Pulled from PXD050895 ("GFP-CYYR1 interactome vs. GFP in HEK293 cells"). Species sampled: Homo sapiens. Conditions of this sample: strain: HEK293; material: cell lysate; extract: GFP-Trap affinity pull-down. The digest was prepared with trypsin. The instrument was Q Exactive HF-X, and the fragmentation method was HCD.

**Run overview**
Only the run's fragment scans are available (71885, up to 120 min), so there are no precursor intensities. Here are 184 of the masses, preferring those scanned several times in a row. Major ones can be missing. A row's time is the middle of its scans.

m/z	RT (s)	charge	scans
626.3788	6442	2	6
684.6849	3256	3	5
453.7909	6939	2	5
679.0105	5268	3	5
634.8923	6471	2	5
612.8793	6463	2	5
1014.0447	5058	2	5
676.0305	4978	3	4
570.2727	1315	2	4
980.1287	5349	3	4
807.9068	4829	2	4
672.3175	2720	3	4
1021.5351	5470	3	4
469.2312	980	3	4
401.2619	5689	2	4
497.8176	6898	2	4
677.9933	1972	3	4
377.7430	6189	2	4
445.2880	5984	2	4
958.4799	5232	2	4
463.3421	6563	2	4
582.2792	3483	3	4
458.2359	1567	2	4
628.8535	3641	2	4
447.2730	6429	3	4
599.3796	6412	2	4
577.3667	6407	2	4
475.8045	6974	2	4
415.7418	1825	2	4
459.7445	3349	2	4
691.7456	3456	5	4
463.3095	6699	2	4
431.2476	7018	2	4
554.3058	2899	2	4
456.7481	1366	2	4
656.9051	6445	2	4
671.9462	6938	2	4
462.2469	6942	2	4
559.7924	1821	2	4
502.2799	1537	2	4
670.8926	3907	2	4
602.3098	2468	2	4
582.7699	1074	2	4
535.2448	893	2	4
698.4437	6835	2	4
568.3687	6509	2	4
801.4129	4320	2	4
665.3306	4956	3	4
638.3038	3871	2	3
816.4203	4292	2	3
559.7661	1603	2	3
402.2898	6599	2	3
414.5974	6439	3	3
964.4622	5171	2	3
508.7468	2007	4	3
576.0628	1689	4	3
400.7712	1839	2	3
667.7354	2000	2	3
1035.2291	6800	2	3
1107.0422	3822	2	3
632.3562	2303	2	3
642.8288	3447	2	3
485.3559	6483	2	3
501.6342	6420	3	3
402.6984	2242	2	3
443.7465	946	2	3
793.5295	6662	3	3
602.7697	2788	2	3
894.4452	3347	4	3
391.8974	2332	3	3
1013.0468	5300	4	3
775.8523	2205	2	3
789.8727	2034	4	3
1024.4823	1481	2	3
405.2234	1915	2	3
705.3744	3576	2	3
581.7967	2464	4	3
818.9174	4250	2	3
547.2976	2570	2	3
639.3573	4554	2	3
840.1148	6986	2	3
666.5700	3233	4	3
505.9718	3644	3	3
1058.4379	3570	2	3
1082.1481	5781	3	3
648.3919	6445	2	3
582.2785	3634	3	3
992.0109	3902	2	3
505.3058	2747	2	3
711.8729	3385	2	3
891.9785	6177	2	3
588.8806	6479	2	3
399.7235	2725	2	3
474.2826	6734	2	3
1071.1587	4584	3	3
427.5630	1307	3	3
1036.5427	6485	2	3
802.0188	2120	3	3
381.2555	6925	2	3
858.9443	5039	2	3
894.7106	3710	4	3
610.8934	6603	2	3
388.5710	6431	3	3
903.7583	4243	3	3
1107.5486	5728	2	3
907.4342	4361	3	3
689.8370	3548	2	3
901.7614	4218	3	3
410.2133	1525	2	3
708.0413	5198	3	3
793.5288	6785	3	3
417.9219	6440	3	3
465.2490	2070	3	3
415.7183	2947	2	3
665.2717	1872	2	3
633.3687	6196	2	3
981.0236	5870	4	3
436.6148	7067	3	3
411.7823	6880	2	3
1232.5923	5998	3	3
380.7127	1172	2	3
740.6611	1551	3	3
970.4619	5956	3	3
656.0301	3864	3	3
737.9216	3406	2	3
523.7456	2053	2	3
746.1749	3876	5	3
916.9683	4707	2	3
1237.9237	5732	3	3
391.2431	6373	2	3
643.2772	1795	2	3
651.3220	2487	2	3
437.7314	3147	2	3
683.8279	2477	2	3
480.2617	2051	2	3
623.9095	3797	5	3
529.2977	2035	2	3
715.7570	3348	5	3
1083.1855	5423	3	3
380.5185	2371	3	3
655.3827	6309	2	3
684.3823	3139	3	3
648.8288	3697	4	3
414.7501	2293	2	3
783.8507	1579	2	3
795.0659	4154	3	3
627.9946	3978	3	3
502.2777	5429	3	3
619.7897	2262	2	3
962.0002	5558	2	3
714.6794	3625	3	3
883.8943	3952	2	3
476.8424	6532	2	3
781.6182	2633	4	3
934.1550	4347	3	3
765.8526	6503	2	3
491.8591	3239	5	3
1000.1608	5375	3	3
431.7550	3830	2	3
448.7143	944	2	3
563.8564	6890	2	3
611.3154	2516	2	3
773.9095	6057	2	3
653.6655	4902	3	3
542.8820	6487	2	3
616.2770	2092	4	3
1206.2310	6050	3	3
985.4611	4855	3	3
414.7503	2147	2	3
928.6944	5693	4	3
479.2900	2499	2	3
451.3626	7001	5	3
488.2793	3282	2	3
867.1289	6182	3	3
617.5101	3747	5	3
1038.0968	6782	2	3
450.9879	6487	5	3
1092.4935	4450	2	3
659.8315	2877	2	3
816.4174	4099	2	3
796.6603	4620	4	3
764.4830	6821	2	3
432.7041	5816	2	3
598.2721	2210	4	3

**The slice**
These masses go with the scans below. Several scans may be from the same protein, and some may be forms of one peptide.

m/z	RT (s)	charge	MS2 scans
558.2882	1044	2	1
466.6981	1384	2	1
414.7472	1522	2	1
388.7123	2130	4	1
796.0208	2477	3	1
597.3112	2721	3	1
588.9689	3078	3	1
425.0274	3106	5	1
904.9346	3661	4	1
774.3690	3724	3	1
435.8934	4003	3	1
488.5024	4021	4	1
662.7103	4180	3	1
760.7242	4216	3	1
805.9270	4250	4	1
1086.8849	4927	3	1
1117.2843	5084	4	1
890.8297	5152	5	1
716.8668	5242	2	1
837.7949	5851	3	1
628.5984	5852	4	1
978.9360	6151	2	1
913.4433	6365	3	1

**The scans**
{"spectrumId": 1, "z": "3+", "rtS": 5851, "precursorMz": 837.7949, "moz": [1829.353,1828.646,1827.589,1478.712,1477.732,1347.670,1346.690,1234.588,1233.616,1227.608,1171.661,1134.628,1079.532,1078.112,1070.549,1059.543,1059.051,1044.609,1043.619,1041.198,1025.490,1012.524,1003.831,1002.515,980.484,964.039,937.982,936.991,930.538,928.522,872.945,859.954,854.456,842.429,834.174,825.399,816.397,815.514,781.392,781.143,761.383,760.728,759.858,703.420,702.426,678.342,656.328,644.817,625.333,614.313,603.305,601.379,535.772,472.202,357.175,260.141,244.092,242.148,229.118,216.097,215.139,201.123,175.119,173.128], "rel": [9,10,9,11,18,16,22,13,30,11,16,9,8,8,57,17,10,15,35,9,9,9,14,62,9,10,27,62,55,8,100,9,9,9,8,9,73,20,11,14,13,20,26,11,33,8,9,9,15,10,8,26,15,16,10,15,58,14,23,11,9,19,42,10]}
Ranked matches:
  DQLDIAKDISQLQIDLTGALGKR (very strong)
Source protein: Tetratricopeptide repeat protein 27 (TTC27, Q6P3X3)
Marked peaks: 175.119 [y1], 216.097 [a2], 242.148 [internal GAL], 244.092 [b2], 357.175 [b3], 472.202 [b4], 601.379 [y6], 614.313 [b11++], 656.328 [b6], 702.426 [y7], 815.514 [y8], 928.522 [y17++], 930.538 [y9], 964.039 [y18++], 1012.524 [b9], 1043.619 [y10], 1078.112 [y20++], 1134.628 [y21++], 1171.661 [y11], 1227.608 [b11]

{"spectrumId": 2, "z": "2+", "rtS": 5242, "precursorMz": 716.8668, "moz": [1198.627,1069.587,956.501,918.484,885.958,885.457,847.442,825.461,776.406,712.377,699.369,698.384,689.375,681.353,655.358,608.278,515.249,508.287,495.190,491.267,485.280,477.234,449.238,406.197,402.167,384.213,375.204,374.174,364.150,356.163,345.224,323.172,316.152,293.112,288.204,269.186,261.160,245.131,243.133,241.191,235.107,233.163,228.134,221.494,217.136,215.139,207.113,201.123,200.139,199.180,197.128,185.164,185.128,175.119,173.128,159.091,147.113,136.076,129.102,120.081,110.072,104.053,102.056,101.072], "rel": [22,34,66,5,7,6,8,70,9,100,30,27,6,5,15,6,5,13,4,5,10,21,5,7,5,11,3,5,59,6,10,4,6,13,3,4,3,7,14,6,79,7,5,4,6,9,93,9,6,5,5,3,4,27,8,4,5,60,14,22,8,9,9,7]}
Ranked matches:
  AYELMLGFYGIR (very strong)
Source protein: Opioid growth factor receptor (OGFR, Q9NZT2)
Marked peaks: 102.056 [imm. E], 104.053 [imm. M], 120.081 [imm. F], 136.076 [imm. Y], 175.119 [y1], 207.113 [a2], 215.139 [internal EL-CO], 217.136 [internal LM-CO], 235.107 [b2], 243.133 [internal EL], 245.131 [internal LM], 288.204 [y2], 293.112 [internal YE], 345.224 [y3], 356.163 [internal ELM-H2O], 364.150 [b3], 374.174 [internal ELM], 406.197 [internal YEL], 449.238 [a4], 477.234 [b4], 508.287 [y4], 608.278 [b5], 655.358 [y5], 681.353 [y11++], 712.377 [y6], 825.461 [y7], 956.501 [y8], 1069.587 [y9], 1198.627 [y10]

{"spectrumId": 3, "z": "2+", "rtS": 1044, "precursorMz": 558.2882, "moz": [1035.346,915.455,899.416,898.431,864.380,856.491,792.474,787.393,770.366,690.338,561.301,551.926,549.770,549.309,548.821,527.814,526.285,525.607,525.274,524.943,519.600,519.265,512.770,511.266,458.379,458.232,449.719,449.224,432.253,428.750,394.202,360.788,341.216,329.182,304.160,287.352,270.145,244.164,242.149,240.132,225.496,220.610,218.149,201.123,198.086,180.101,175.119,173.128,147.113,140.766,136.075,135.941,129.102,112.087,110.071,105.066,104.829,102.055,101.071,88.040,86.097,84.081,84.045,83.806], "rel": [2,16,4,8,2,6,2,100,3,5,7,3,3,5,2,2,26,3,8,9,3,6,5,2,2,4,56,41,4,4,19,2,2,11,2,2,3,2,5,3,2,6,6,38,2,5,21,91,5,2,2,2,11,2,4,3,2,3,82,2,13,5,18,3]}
Ranked matches:
  SIQPEEKER (very strong)
Source protein: L-aminoadipate-semialdehyde dehydrogenase-phosphopantetheinyl transferase (AASDHPPT, Q9NRN7)
Marked peaks: 84.045 [imm. E-H2O], 84.081 [imm. K-NH3], 86.097 [imm. L/I], 101.071 [imm. Q], 102.055 [imm. E], 112.087 [imm. R-NH3], 173.128 [a2], 175.119 [y1], 201.123 [b2], 242.149 [internal IQ], 304.160 [y2], 329.182 [b3], 394.202 [y6++], 432.253 [y3], 449.224 [y7-H2O++], 449.719 [y7-NH3++], 458.232 [y7++], 549.770 [p-NH3++], 561.301 [y4], 690.338 [y5], 770.366 [y6-NH3], 787.393 [y6], 898.431 [y7-NH3], 915.455 [y7]

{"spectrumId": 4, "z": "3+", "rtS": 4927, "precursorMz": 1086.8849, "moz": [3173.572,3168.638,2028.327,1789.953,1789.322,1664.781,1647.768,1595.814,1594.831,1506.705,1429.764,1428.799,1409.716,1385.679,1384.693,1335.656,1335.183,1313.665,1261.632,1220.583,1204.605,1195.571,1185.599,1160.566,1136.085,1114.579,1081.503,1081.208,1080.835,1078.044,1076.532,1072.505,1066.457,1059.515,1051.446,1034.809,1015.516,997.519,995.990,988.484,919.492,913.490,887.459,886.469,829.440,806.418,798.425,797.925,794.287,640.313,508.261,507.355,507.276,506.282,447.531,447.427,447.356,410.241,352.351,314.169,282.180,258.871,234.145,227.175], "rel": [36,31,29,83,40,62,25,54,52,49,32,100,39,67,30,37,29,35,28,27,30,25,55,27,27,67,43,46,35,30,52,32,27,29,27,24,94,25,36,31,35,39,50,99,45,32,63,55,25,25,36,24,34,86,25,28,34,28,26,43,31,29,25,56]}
Ranked matches:
  DVVFNYLHATAFQGTPLAQAVEGPSENVRK (strong)
Source protein: Cytochrome b-c1 complex subunit 1, mitochondrial (UQCRC1, P31930)
Marked peaks: 282.180 [internal PLA], 314.169 [b3], 508.261 [y9++], 797.925 [y15++], 798.425 [y15++ M+1], 829.440 [y7], 886.469 [y8], 988.484 [b8], 997.519 [y9-H2O], 1015.516 [y9], 1059.515 [b9], 1081.208 [p-NH3+++], 1114.579 [y10], 1136.085 [y22++], 1160.566 [b10], 1185.599 [y11], 1204.605 [y23++], 1313.665 [y12], 1384.693 [y13], 1506.705 [b13], 1594.831 [y15], 1647.768 [b15-NH3], 1664.781 [b15]

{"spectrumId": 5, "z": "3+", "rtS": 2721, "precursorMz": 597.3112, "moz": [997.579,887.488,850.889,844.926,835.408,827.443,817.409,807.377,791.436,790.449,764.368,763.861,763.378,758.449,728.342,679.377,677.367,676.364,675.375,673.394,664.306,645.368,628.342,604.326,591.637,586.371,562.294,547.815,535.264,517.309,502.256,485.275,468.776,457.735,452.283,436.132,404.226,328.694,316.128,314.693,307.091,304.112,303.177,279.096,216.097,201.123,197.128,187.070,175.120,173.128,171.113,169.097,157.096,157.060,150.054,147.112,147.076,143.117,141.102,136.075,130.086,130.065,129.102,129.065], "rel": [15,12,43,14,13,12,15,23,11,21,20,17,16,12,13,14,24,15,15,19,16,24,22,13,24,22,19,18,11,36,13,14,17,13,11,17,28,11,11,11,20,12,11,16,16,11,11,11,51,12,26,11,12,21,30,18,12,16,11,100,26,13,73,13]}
Ranked matches:
  RTRLEEEIVEQTMR (strong)
Source protein: Cell division control protein 45 homolog (CDC45, O75419)
Marked peaks: 175.120 [y1], 328.694 [b5++], 457.735 [b7++], 535.264 [y4], 591.637 [p-NH3+++], 628.342 [b10++], 664.306 [y5], 763.378 [y6], 817.409 [y13++]

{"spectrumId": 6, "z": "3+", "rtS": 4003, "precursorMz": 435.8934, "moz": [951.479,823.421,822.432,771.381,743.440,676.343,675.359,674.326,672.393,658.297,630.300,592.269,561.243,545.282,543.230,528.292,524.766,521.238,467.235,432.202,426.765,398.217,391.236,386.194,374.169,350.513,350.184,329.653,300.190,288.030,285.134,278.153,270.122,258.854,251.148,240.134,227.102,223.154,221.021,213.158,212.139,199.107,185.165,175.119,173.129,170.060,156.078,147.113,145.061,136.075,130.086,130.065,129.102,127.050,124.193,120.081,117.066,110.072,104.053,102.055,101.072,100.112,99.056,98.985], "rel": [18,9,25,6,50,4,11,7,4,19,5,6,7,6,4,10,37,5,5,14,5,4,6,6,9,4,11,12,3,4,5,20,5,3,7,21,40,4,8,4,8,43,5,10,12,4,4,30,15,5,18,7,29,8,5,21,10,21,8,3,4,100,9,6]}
Ranked matches:
  GSIPEFFHIMK (very strong)
Source protein: L-aminoadipate-semialdehyde dehydrogenase-phosphopantetheinyl transferase (AASDHPPT, Q9NRN7)
Marked peaks: 102.055 [imm. E], 104.053 [imm. M], 110.072 [imm. H], 117.066 [a2], 120.081 [imm. F], 127.050 [b2-H2O], 129.102 [y1-H2O], 130.086 [y1-NH3], 145.061 [b2], 147.113 [y1], 240.134 [b3-H2O], 278.153 [y2], 374.169 [internal PEF], 391.236 [y3], 398.217 [internal FHI], 432.202 [internal FFH], 467.235 [y7-H2O++], 521.238 [internal PEFF], 524.766 [y8++], 528.292 [y4], 561.243 [internal EFFH], 658.297 [internal PEFFH], 675.359 [y5], 771.381 [internal PEFFHI], 822.432 [y6], 951.479 [y7]

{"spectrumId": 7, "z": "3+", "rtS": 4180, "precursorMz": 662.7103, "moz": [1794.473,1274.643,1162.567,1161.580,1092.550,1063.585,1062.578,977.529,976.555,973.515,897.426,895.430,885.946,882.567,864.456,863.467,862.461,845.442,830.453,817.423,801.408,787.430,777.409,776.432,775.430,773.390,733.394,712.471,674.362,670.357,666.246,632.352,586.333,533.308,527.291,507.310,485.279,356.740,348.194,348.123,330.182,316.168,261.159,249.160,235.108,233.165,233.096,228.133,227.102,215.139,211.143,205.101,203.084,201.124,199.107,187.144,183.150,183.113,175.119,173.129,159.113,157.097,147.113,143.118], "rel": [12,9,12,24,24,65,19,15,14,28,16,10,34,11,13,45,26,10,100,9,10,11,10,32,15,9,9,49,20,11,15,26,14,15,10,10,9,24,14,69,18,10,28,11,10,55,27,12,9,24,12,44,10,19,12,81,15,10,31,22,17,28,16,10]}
Ranked matches:
  RLQEFLADMGLPLKQVK (very strong)
Source protein: Cell division control protein 45 homolog (CDC45, O75419)
Marked peaks: 147.113 [y1], 356.740 [y6++], 507.310 [y9++], 527.291 [b4], 674.362 [b5], 712.471 [y6], 787.430 [b6], 862.461 [b15-NH3++], 882.567 [y8], 973.515 [b8], 1161.580 [b10], 1274.643 [b11]
Further peaks fit a co-eluting peptide: TMDFPTPAAAFR, 2+, precursor 662.82. Ions: 175.119 [y1], 233.096 [b2], 348.123 [b3], 632.352 [y6], 733.394 [y7], 830.453 [y8], 1092.550 [y10]

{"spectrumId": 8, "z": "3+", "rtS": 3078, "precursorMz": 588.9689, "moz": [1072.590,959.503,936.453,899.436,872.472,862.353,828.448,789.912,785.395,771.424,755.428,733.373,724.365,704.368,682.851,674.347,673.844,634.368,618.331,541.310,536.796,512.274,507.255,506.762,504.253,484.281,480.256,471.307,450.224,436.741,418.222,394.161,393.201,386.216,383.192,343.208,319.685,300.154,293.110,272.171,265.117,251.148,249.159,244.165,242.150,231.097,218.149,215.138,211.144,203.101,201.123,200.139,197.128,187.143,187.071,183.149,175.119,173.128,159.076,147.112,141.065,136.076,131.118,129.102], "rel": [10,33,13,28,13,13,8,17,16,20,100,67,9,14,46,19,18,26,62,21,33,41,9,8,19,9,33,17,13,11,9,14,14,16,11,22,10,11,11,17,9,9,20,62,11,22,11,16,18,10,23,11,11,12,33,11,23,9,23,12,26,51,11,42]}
Ranked matches:
  ADLTEYLSTHYKAPR (very strong)
Source protein: Cytochrome b-c1 complex subunit 1, mitochondrial (UQCRC1, P31930)
Marked peaks: 136.076 [imm. Y], 159.076 [a2], 173.128 [internal LS-CO], 175.119 [y1], 187.071 [b2], 187.143 [internal LT-CO], 197.128 [internal LT-H2O], 200.139 [internal KA], 201.123 [internal LS], 203.101 [internal TE-CO], 215.138 [internal LT], 231.097 [internal TE], 272.171 [y2], 300.154 [b3], 343.208 [y3], 383.192 [b4-H2O], 386.216 [y6++], 394.161 [internal TEY], 436.741 [y7++], 471.307 [y4], 480.256 [y8++], 536.796 [y9++], 618.331 [y10++], 634.368 [y5], 673.844 [y11-H2O++], 674.347 [y11-H2O++ M+1], 682.851 [y11++], 724.365 [y12-H2O++], 733.373 [y12++], 771.424 [y6], 789.912 [y13++], 872.472 [y7], 959.503 [y8], 1072.590 [y9]

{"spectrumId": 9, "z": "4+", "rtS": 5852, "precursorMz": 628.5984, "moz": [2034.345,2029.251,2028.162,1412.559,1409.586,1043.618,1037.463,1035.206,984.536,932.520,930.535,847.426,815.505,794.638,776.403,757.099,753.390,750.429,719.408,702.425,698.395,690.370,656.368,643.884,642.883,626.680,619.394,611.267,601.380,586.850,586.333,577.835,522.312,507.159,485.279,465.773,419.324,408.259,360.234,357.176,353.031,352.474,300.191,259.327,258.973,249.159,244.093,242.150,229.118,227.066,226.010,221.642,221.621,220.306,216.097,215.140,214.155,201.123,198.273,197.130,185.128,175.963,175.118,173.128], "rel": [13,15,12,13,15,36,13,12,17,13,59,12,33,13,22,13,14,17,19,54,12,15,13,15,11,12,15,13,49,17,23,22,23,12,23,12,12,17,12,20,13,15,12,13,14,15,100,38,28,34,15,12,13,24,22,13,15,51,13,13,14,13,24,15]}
The same neutral mass as scan 1, in a different charge state and at about the same time. Shared peaks include scan 1's b2, b3, y1, y6, y7, y8, y9 and y10.
Ranked matches:
  DQLDIAKDISQLQIDLTGALGKR (very strong)
Source protein: Tetratricopeptide repeat protein 27 (TTC27, Q6P3X3)
Marked peaks: 173.128 [internal IS-CO], 175.118 [y1], 185.128 [internal IA], 197.130 [internal LT-H2O], 201.123 [internal IS], 214.155 [internal QL-CO], 215.140 [internal LT], 216.097 [a2], 227.066 [b2-NH3], 229.118 [internal LD], 242.150 [internal QL], 244.093 [b2], 357.176 [b3], 360.234 [y3], 408.259 [y8++], 465.773 [y9++], 522.312 [y10++], 577.835 [y11-NH3++], 601.380 [y6], 642.883 [y12++], 698.395 [y13-NH3++], 702.425 [y7], 750.429 [y14++], 815.505 [y8], 930.535 [y9], 1043.618 [y10]

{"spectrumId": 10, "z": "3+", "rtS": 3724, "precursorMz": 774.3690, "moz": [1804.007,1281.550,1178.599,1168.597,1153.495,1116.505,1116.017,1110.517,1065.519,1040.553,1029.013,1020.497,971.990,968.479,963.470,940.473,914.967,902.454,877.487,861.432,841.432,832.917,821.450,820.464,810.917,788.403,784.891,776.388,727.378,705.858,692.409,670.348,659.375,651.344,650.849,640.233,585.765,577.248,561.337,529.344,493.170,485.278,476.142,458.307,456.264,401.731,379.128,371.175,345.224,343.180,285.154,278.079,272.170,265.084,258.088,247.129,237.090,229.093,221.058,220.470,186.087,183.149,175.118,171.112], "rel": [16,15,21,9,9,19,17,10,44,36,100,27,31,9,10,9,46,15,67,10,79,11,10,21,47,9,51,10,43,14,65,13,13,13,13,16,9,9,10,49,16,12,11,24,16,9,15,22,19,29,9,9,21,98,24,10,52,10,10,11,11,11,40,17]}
Ranked matches:
  TM[+31.9898]NNFLDREQYGQYALAVR (strong)
Source protein: Desmoglein-1 (DSG1, Q02413), a common contaminant
Marked peaks: 171.112 [internal AV], 175.118 [y1], 186.087 [internal GQ], 229.093 [internal NN], 237.090 [a2], 265.084 [b2], 278.079 [internal M[+31.9898]N], 345.224 [y3], 379.128 [b3], 458.307 [y4], 476.142 [b4-NH3], 493.170 [b4], 529.344 [y5], 577.248 [b9++], 640.233 [b5], 692.409 [y6], 727.378 [y12++], 784.891 [y13++], 820.464 [y7], 832.917 [y14-NH3++], 841.432 [y14++], 877.487 [y8], 914.967 [y15++], 963.470 [y16-NH3++], 971.990 [y16++], 1020.497 [y17-NH3++], 1029.013 [y17++], 1040.553 [y9], 1110.517 [y18++], 1153.495 [b9], 1168.597 [y10], 1281.550 [b10]

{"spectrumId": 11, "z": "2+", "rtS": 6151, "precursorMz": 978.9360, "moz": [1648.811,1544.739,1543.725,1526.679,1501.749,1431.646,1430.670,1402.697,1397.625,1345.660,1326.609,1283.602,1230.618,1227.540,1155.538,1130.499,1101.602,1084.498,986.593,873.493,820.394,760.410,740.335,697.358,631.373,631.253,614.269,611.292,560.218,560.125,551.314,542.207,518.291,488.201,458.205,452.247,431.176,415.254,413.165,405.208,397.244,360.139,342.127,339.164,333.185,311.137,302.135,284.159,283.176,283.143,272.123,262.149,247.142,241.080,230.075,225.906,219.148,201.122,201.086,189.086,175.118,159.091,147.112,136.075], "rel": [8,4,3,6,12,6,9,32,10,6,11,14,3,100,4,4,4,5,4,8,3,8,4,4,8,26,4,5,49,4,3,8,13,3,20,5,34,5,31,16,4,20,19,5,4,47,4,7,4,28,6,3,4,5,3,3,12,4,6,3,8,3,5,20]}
Ranked matches:
  [+42.0106]-TDTAEAVPNFEEMFASR (very strong)
Source protein: RNA guanine-N7 methyltransferase-activating subunit-like protein (RAMACL, A0A3B3IU46)
Marked peaks: 175.118 [y1], 201.086 [internal AE], 241.080 [b2-H2O], 262.149 [y2], 272.123 [internal AEA], 302.135 [internal TAE], 333.185 [y3], 342.127 [b3-H2O], 360.139 [b3], 413.165 [b4-H2O], 431.176 [b4], 542.207 [b5-H2O], 560.218 [b5], 611.292 [y5], 614.269 [y10++], 631.253 [b6], 740.335 [y6], 1130.499 [y9], 1227.540 [y10], 1326.609 [y11], 1526.679 [y13]
Further peaks fit a co-eluting peptide: ISTILFGAAYTCLEAATGR, 2+, precursor 979.50. Ions: 201.122 [b2], 415.254 [b4], 820.394 [y8], 1084.498 [y10], 1155.538 [y11], 1283.602 [y13], 1430.670 [y14]

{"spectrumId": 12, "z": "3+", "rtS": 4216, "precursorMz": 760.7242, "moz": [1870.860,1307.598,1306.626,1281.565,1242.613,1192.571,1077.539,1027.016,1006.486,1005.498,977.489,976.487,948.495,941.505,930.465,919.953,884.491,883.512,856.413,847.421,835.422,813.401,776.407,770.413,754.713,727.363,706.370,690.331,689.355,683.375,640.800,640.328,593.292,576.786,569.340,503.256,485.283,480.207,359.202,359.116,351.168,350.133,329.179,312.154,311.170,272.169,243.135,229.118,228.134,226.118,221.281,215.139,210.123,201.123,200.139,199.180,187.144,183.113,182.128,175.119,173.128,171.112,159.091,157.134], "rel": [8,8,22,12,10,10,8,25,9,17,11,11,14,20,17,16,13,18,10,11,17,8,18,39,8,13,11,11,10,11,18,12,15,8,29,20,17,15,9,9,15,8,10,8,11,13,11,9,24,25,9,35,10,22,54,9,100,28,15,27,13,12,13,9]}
Ranked matches:
  QVTLGAFGHEEEVISNPLSPR (very strong)
Source protein: Phosphorylase b kinase regulatory subunit beta (PHKB, Q93100)
Marked peaks: 175.119 [y1], 200.139 [a2], 210.123 [b2-H2O], 228.134 [b2], 272.169 [y2], 311.170 [b3-H2O], 312.154 [b3-NH3], 329.179 [b3], 359.202 [y3], 569.340 [y5], 640.800 [b12-H2O++], 683.375 [y6], 690.331 [b13-H2O++], 754.713 [p-H2O+++], 770.413 [y7], 847.421 [b16-H2O++], 856.413 [b16++], 883.512 [y8], 919.953 [y17++], 976.487 [y18++], 1027.016 [y19++], 1281.565 [b12-NH3]
Further peaks fit a co-eluting peptide: TLNDELEIIEGM[+15.9949]K, 2+, precursor 760.88. Ions: 215.139 [b2], 351.168 [y3], 480.207 [y4], 593.292 [y5], 835.422 [y7], 1077.539 [y9], 1192.571 [y10]

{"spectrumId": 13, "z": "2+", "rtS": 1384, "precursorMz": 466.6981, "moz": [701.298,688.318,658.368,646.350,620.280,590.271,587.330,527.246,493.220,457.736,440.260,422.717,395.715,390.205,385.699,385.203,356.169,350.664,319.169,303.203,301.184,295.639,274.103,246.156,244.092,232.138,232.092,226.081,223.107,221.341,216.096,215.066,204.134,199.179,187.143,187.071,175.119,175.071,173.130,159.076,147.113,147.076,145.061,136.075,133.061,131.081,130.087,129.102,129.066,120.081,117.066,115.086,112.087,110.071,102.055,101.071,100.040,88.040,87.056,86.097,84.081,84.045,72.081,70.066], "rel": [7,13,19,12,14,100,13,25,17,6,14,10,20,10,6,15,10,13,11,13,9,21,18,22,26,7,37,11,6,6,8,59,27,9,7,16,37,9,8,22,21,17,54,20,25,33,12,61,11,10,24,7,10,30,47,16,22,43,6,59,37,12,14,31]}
Ranked matches:
  [+42.0106]-GDQPCASGR (very strong)
Source protein: Negative regulator of P-body association (NBDY, A0A0U1RRE5)
Marked peaks: 70.066 [imm. P], 84.045 [imm. Q-NH3], 88.040 [imm. D], 100.040 [b1], 101.071 [imm. Q], 112.087 [imm. R-NH3], 175.119 [y1], 187.071 [a2], 215.066 [b2], 216.096 [internal ASG], 232.138 [y2], 295.639 [y6++], 319.169 [y3], 350.664 [y7-H2O++], 390.205 [y4], 493.220 [y5], 590.271 [y6], 701.298 [y7-NH3]

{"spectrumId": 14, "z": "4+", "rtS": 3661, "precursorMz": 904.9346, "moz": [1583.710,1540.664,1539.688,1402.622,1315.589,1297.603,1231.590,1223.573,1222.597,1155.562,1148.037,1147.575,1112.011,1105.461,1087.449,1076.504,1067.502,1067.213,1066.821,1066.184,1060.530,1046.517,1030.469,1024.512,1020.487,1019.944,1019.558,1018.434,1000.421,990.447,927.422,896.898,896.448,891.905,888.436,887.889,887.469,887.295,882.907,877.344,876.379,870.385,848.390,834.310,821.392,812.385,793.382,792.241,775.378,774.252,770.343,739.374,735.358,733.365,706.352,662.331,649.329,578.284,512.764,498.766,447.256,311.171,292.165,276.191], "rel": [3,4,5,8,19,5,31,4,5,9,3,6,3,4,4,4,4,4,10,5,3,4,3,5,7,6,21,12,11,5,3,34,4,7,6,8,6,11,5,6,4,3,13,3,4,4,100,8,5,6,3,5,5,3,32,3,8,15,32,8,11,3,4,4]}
Ranked matches:
  [+42.0106]-SYKPNLAAHMPAAALNAAGSVHSPSTSMATSSQYR (strong)
Source protein: Cyclin-dependent kinase 2-associated protein 1 (CDK2AP1, O14519)
Marked peaks: 311.171 [internal PAAA], 512.764 [b9++], 578.284 [b10++], 662.331 [b12++], 733.365 [b14++], 770.343 [y14++], 812.385 [y7], 821.392 [y25+++], 882.907 [y17-H2O++], 887.469 [b8], 891.905 [y17++], 927.422 [y18++], 1024.512 [b9], 1030.469 [y9], 1066.184 [y32+++], 1067.502 [y21-H2O++], 1076.504 [y21++], 1112.011 [y22++], 1155.562 [b10], 1222.597 [y25-H2O++], 1231.590 [y25++], 1315.589 [y12], 1402.622 [y13], 1539.688 [y14]

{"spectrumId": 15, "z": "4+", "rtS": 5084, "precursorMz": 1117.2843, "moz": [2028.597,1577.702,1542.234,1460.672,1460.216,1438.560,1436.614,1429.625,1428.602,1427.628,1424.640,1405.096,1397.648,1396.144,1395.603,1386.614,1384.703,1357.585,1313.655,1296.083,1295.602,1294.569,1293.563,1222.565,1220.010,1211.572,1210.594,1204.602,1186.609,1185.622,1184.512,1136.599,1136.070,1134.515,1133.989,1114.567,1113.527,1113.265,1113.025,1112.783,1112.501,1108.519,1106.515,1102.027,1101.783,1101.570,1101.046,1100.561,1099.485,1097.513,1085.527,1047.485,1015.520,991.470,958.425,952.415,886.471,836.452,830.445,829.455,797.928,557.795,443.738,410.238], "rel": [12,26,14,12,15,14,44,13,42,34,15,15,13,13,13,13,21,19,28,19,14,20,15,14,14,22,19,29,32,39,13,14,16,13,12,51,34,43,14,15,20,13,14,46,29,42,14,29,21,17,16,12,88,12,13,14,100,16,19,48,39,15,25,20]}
Relative to scan 4, the neutral mass is about 1207.48 Da heavier. Recurring here: scan 4's y9, y10, y11, y12, y13, y15++, y22++ and y23++.
Ranked matches:
  EMQENDASM[+15.9949]RDVVFNYLHATAFQGTPLAQAVEGPSENVRK (weak)
  EM[+15.9949]QENDASMRDVVFNYLHATAFQGTPLAQAVEGPSENVRK (very weak)
Too few site-determining ions to place the modification firmly.
Source protein: Cytochrome b-c1 complex subunit 1, mitochondrial (UQCRC1, P31930)
Marked peaks for the first candidate: 410.238 [internal PLAQ], 443.738 [y8++], 557.795 [y10++], 797.928 [y15++], 829.455 [y7], 886.471 [y8], 1015.520 [y9], 1100.561 [y21++], 1112.783 [p-H2O++++], 1113.025 [p-NH3++++], 1114.567 [y10], 1133.989 [b19++], 1136.070 [y22++], 1184.512 [b20++], 1185.622 [y11], 1204.602 [y23++], 1220.010 [b21++], 1293.563 [b22++], 1313.655 [y12], 1357.585 [b23++], 1384.703 [y13], 1427.628 [b25-H2O++], 1436.614 [b25++]

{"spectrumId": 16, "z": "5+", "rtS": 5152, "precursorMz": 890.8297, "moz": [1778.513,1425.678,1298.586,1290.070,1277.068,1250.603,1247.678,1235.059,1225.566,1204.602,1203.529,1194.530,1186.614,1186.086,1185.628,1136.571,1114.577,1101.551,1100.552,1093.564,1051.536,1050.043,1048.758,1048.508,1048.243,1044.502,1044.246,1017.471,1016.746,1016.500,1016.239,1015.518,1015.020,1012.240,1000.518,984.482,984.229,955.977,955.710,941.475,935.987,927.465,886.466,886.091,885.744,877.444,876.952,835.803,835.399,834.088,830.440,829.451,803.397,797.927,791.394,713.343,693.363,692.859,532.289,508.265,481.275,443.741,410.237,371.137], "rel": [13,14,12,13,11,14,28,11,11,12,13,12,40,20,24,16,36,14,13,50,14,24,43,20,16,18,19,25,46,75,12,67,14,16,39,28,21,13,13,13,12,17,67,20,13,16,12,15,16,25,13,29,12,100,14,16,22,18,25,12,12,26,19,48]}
Relative to scan 4, this peptide measures about 1191.48 Da heavier. Recurring here: that scan's y7, y8, y9, y9++, y10, y15++ and y23++.
Ranked matches:
  EMQENDASMRDVVFNYLHATAFQGTPLAQAVEGPSENVRK (strong)
Source protein: Cytochrome b-c1 complex subunit 1, mitochondrial (UQCRC1, P31930)
Marked peaks: 371.137 [b3-H2O], 410.237 [internal PLAQ], 443.741 [y8++], 481.275 [internal PLAQA], 508.265 [y9++], 532.289 [y15+++], 692.859 [y13++], 693.363 [y13++ M+1], 797.927 [y15++], 803.397 [y23+++], 829.451 [y7], 876.952 [y17++], 886.466 [y8], 1015.518 [y9], 1050.043 [y20++], 1100.552 [y21++], 1114.577 [y10], 1185.628 [y11], 1203.529 [b21-NH3++], 1204.602 [y23++], 1277.068 [b22-NH3++]

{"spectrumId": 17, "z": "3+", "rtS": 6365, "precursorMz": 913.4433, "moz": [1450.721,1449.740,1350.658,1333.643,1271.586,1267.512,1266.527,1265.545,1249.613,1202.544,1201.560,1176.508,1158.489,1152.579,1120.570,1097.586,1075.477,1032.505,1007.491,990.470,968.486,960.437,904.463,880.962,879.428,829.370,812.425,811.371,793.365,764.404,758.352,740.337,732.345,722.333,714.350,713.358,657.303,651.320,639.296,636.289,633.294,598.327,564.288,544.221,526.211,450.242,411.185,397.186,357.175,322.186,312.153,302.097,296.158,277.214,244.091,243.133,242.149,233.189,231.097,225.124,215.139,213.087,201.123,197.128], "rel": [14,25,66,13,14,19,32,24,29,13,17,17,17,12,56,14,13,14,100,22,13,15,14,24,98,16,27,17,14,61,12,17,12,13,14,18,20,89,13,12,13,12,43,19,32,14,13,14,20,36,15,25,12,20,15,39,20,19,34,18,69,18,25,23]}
Ranked matches:
  ELADDITAMDTLVTELQDLSNQFR (very strong)
Source protein: Tetratricopeptide repeat protein 27 (TTC27, Q6P3X3)
Marked peaks: 201.123 [internal VT], 213.087 [internal TE-H2O], 215.139 [a2], 225.124 [b2-H2O], 231.097 [internal TE], 242.149 [internal LQ], 243.133 [b2], 244.091 [internal QD], 296.158 [b3-H2O], 302.097 [internal ADD], 322.186 [y2], 357.175 [internal LQD], 411.185 [b4-H2O], 450.242 [y3], 526.211 [b5-H2O], 544.221 [b5], 564.288 [y4], 639.296 [b6-H2O], 651.320 [y5], 657.303 [b6], 740.337 [b7-H2O], 758.352 [b7], 764.404 [y6], 811.371 [b8-H2O], 879.428 [y7], 960.437 [b9], 990.470 [y8-NH3], 1007.491 [y8], 1032.505 [y18-H2O++], 1120.570 [y9], 1158.489 [b11-H2O], 1176.508 [b11], 1249.613 [y10], 1271.586 [b12-H2O], 1333.643 [y11-NH3], 1350.658 [y11], 1449.740 [y12]

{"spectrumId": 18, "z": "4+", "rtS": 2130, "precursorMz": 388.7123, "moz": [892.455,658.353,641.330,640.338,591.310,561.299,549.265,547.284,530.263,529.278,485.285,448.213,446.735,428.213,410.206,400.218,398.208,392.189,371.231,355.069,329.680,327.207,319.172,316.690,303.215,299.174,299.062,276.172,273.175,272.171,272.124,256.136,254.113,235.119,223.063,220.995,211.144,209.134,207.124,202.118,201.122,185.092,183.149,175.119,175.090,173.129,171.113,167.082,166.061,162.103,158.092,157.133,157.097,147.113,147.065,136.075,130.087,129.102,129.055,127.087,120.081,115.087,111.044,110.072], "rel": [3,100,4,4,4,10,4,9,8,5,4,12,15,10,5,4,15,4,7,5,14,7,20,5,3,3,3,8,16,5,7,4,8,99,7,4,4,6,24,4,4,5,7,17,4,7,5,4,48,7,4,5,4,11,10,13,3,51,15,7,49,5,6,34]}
Ranked matches:
  FKPSSLPHPLEGSR (very strong)
Source protein: Opioid growth factor receptor (OGFR, Q9NZT2)
Marked peaks: 110.072 [imm. H], 120.081 [imm. F], 157.097 [internal PS-CO], 158.092 [y1-NH3], 167.082 [internal PS-H2O], 173.129 [internal SL-CO], 175.119 [y1], 183.149 [internal LP-CO], 185.092 [internal PS], 201.122 [internal SL], 207.124 [internal PH-CO], 211.144 [internal LP], 235.119 [internal PH], 254.113 [internal PSS-H2O], 272.124 [internal PSS], 276.172 [b2], 319.172 [y3], 329.680 [y6++], 398.208 [y7++], 400.218 [internal KPSS], 446.735 [y8++], 448.213 [y4], 529.278 [b5-H2O], 530.263 [b5-NH3], 547.284 [b5], 561.299 [y5], 640.338 [y6-H2O], 641.330 [y6-NH3], 658.353 [y6], 892.455 [y8]

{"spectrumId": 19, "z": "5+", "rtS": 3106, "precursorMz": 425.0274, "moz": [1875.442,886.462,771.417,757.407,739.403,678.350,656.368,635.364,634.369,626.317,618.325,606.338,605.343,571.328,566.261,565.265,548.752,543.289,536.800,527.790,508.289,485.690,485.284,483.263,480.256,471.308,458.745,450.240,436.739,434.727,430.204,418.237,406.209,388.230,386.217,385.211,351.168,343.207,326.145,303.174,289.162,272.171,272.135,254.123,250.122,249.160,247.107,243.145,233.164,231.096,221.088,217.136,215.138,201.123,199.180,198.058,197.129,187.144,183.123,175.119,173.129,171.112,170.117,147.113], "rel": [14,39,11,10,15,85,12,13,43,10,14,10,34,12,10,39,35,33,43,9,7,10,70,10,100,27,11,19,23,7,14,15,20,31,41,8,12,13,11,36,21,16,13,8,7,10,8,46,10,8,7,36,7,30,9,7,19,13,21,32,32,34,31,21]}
Relative to scan 8, this peptide measures about 356.22 Da heavier. Recurring here: that scan's y4, y5, y6, y6++, y7++, y8++, y9++ and y10++. Moved by the same mass: that scan's b2 to 543.289 (b5 here), b3 to 656.368 (b6 here).
Ranked matches:
  LSRADLTEYLSTHYKAPR (very strong)
Source protein: Cytochrome b-c1 complex subunit 1, mitochondrial (UQCRC1, P31930)
Marked peaks: 173.129 [a2], 175.119 [y1], 201.123 [b2], 272.171 [y2], 326.145 [internal STH], 343.207 [y3], 386.217 [y6++], 430.204 [internal SRAD], 434.727 [b8-H2O++], 436.739 [y7++], 471.308 [y4], 480.256 [y8++], 527.790 [y9-H2O++], 536.800 [y9++], 543.289 [b5], 618.325 [y10++], 634.369 [y5], 656.368 [b6], 739.403 [b7-H2O], 757.407 [b7], 771.417 [y6], 886.462 [b8]

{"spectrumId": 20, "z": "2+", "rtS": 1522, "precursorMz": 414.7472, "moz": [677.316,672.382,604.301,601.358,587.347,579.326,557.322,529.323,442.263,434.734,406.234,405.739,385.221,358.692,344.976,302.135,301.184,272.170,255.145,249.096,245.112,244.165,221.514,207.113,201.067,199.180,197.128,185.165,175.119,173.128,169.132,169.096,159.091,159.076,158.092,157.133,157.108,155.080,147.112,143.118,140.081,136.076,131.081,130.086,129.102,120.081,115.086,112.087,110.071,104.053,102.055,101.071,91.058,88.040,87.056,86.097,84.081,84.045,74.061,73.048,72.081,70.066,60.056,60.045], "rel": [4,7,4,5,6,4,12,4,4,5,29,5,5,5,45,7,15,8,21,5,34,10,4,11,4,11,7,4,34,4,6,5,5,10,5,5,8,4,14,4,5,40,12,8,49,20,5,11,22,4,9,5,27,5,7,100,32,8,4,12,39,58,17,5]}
Ranked matches:
  RCLLAPR (strong)
Source protein: Negative regulator of P-body association (NBDY, A0A0U1RRE5)
Marked peaks: 70.066 [imm. P], 86.097 [imm. L/I], 112.087 [imm. R-NH3], 157.108 [y1-H2O], 158.092 [y1-NH3], 175.119 [y1], 255.145 [y2-NH3], 272.170 [y2], 405.739 [p-H2O++], 406.234 [p-NH3++], 557.322 [b5], 672.382 [y6]

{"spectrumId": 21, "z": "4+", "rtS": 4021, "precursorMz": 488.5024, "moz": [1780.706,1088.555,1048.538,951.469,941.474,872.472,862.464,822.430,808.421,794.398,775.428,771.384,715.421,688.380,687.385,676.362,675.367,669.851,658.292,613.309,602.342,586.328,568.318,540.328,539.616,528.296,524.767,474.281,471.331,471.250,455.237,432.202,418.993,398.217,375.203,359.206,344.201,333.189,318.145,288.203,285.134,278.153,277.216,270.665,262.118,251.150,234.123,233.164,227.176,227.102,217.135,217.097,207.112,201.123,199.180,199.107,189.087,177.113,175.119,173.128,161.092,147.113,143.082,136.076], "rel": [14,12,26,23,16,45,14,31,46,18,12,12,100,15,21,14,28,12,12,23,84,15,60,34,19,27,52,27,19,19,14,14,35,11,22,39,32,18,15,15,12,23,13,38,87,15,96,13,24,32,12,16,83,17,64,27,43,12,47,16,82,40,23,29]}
Relative to scan 6, this peptide measures about 645.32 Da heavier. Recurring here: scan 6's y1, y2, y4, y5, y6, y7 and y8++.
Ranked matches:
  TSFPGRGSIPEFFHIMK (very strong)
Source protein: L-aminoadipate-semialdehyde dehydrogenase-phosphopantetheinyl transferase (AASDHPPT, Q9NRN7)
Marked peaks: 147.113 [y1], 161.092 [a2], 189.087 [b2], 278.153 [y2], 318.145 [b3-H2O], 398.217 [internal FHI], 432.202 [internal FFH], 455.237 [internal PGRGS], 524.767 [y8++], 528.296 [y4], 568.318 [internal PGRGSI], 675.367 [y5], 771.384 [internal PEFFHI], 808.421 [y14++], 822.430 [y6], 951.469 [y7], 1048.538 [y8]

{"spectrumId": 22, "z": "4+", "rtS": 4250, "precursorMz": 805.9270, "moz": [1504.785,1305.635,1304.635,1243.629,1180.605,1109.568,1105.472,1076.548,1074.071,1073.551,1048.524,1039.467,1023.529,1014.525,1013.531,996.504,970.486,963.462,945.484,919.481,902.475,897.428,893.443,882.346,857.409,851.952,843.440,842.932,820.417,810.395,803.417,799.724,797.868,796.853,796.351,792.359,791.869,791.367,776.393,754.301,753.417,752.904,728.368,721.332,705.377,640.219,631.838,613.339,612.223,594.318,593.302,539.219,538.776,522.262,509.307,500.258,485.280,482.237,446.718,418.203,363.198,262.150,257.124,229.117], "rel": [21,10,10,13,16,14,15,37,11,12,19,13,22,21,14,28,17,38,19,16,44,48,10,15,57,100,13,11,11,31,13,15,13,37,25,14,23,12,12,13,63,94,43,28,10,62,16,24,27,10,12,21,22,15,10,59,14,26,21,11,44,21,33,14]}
Ranked matches:
  QGAPPAAGQGGALVELTPTPGGLALVSPYHTHR (very strong)
Source protein: Uncharacterized protein C1orf50 (C1orf50, Q9BV19)
Marked peaks: 229.117 [internal VE], 257.124 [b3], 482.237 [internal PAAGQG], 509.307 [internal PGGLAL], 522.262 [b6], 593.302 [b7], 752.904 [y14++], 753.417 [y21+++], 803.417 [y15++], 810.395 [y6], 843.440 [y16-NH3++], 851.952 [y16++], 897.428 [y7], 902.475 [y17++], 963.462 [b12], 996.504 [y8], 1014.525 [y19-H2O++], 1023.529 [y19++], 1076.548 [b13], 1109.568 [y9], 1180.605 [y10], 1304.635 [b15], 1305.635 [b15 M+1], 1504.785 [y14]

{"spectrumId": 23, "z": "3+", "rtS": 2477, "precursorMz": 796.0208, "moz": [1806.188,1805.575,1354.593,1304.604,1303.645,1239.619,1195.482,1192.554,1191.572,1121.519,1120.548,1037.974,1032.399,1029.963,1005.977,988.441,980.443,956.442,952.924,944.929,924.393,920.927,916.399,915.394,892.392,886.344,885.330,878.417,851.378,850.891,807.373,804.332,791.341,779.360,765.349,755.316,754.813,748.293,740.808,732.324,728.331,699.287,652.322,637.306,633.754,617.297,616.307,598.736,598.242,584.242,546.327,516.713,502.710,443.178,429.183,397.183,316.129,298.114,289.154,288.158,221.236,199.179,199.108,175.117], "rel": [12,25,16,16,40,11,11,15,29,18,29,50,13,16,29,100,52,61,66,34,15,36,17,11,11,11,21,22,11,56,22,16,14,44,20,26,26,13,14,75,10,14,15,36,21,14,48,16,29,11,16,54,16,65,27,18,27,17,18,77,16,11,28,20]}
Ranked matches:
  TREEECHFYAGGQVYPGEASR (strong)
Source protein: Peroxiredoxin-4 (PRDX4, Q13162)
Marked peaks: 175.117 [y1], 443.178 [b7++], 516.713 [b8++], 598.242 [b9++], 616.307 [y6], 633.754 [b10++], 748.293 [b6], 754.813 [b13++], 755.316 [b13++ M+1], 779.360 [y7], 1120.548 [y11], 1191.572 [y12], 1195.482 [b9]

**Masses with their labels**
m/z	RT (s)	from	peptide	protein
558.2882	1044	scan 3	SIQPEEKER	AASDHPPT
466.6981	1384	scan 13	[+42.0106]-GDQPCASGR	NBDY
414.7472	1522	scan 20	RCLLAPR	NBDY
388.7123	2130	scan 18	FKPSSLPHPLEGSR	OGFR
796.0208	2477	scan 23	TREEECHFYAGGQVYPGEASR	PRDX4
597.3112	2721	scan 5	RTRLEEEIVEQTMR	CDC45
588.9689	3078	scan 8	ADLTEYLSTHYKAPR	UQCRC1
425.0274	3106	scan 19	LSRADLTEYLSTHYKAPR	UQCRC1
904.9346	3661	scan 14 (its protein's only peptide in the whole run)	[+42.0106]-SYKPNLAAHMPAAALNAAGSVHSPSTSMATSSQYR	CDK2AP1 (rests on one peptide)
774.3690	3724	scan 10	TM[+31.9898]NNFLDREQYGQYALAVR	DSG1, a contaminant
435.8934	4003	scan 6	GSIPEFFHIMK	AASDHPPT
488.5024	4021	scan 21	TSFPGRGSIPEFFHIMK	AASDHPPT
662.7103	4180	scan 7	RLQEFLADMGLPLKQVK	CDC45
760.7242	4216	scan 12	QVTLGAFGHEEEVISNPLSPR	PHKB
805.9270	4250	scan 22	QGAPPAAGQGGALVELTPTPGGLALVSPYHTHR	C1orf50
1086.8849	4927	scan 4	DVVFNYLHATAFQGTPLAQAVEGPSENVRK	UQCRC1
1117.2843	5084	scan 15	EMQENDASM[+15.9949]RDVVFNYLHATAFQGTPLAQAVEGPSENVRK (site uncertain)	UQCRC1
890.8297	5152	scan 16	EMQENDASMRDVVFNYLHATAFQGTPLAQAVEGPSENVRK	UQCRC1
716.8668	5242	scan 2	AYELMLGFYGIR	OGFR
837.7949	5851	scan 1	DQLDIAKDISQLQIDLTGALGKR	TTC27
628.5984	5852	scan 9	DQLDIAKDISQLQIDLTGALGKR	TTC27
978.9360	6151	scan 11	[+42.0106]-TDTAEAVPNFEEMFASR	RAMACL
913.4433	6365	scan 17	ELADDITAMDTLVTELQDLSNQFR	TTC27

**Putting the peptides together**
- Scans 1, 9 and 17: 2 peptides of Tetratricopeptide repeat protein 27 (TTC27, Q6P3X3). These scans cover residues 252-274 and 817-840 of its 843 residues.
- Scans 2 and 18: 2 peptides of Opioid growth factor receptor (OGFR, Q9NZT2). These scans cover residues 170-181 and 295-308 of its 677 residues.
- Scans 3, 6 and 21: 3 peptides of L-aminoadipate-semialdehyde dehydrogenase-phosphopantetheinyl transferase (AASDHPPT, Q9NRN7). These scans cover residues 39-47 and 133-149 of its 309 residues.
- Scans 4, 8, 15, 16 and 19: 4 peptides of Cytochrome b-c1 complex subunit 1, mitochondrial (UQCRC1, P31930). These scans cover residues 171-228 of its 480 residues.
- Scans 5 and 7: 2 peptides of Cell division control protein 45 homolog (CDC45, O75419). These scans cover residues 157-170 and 310-326 of its 566 residues.
- Scans 13 and 20: 2 peptides of Negative regulator of P-body association (NBDY, A0A0U1RRE5). These scans cover residues 2-10 and 27-33 of its 68 residues.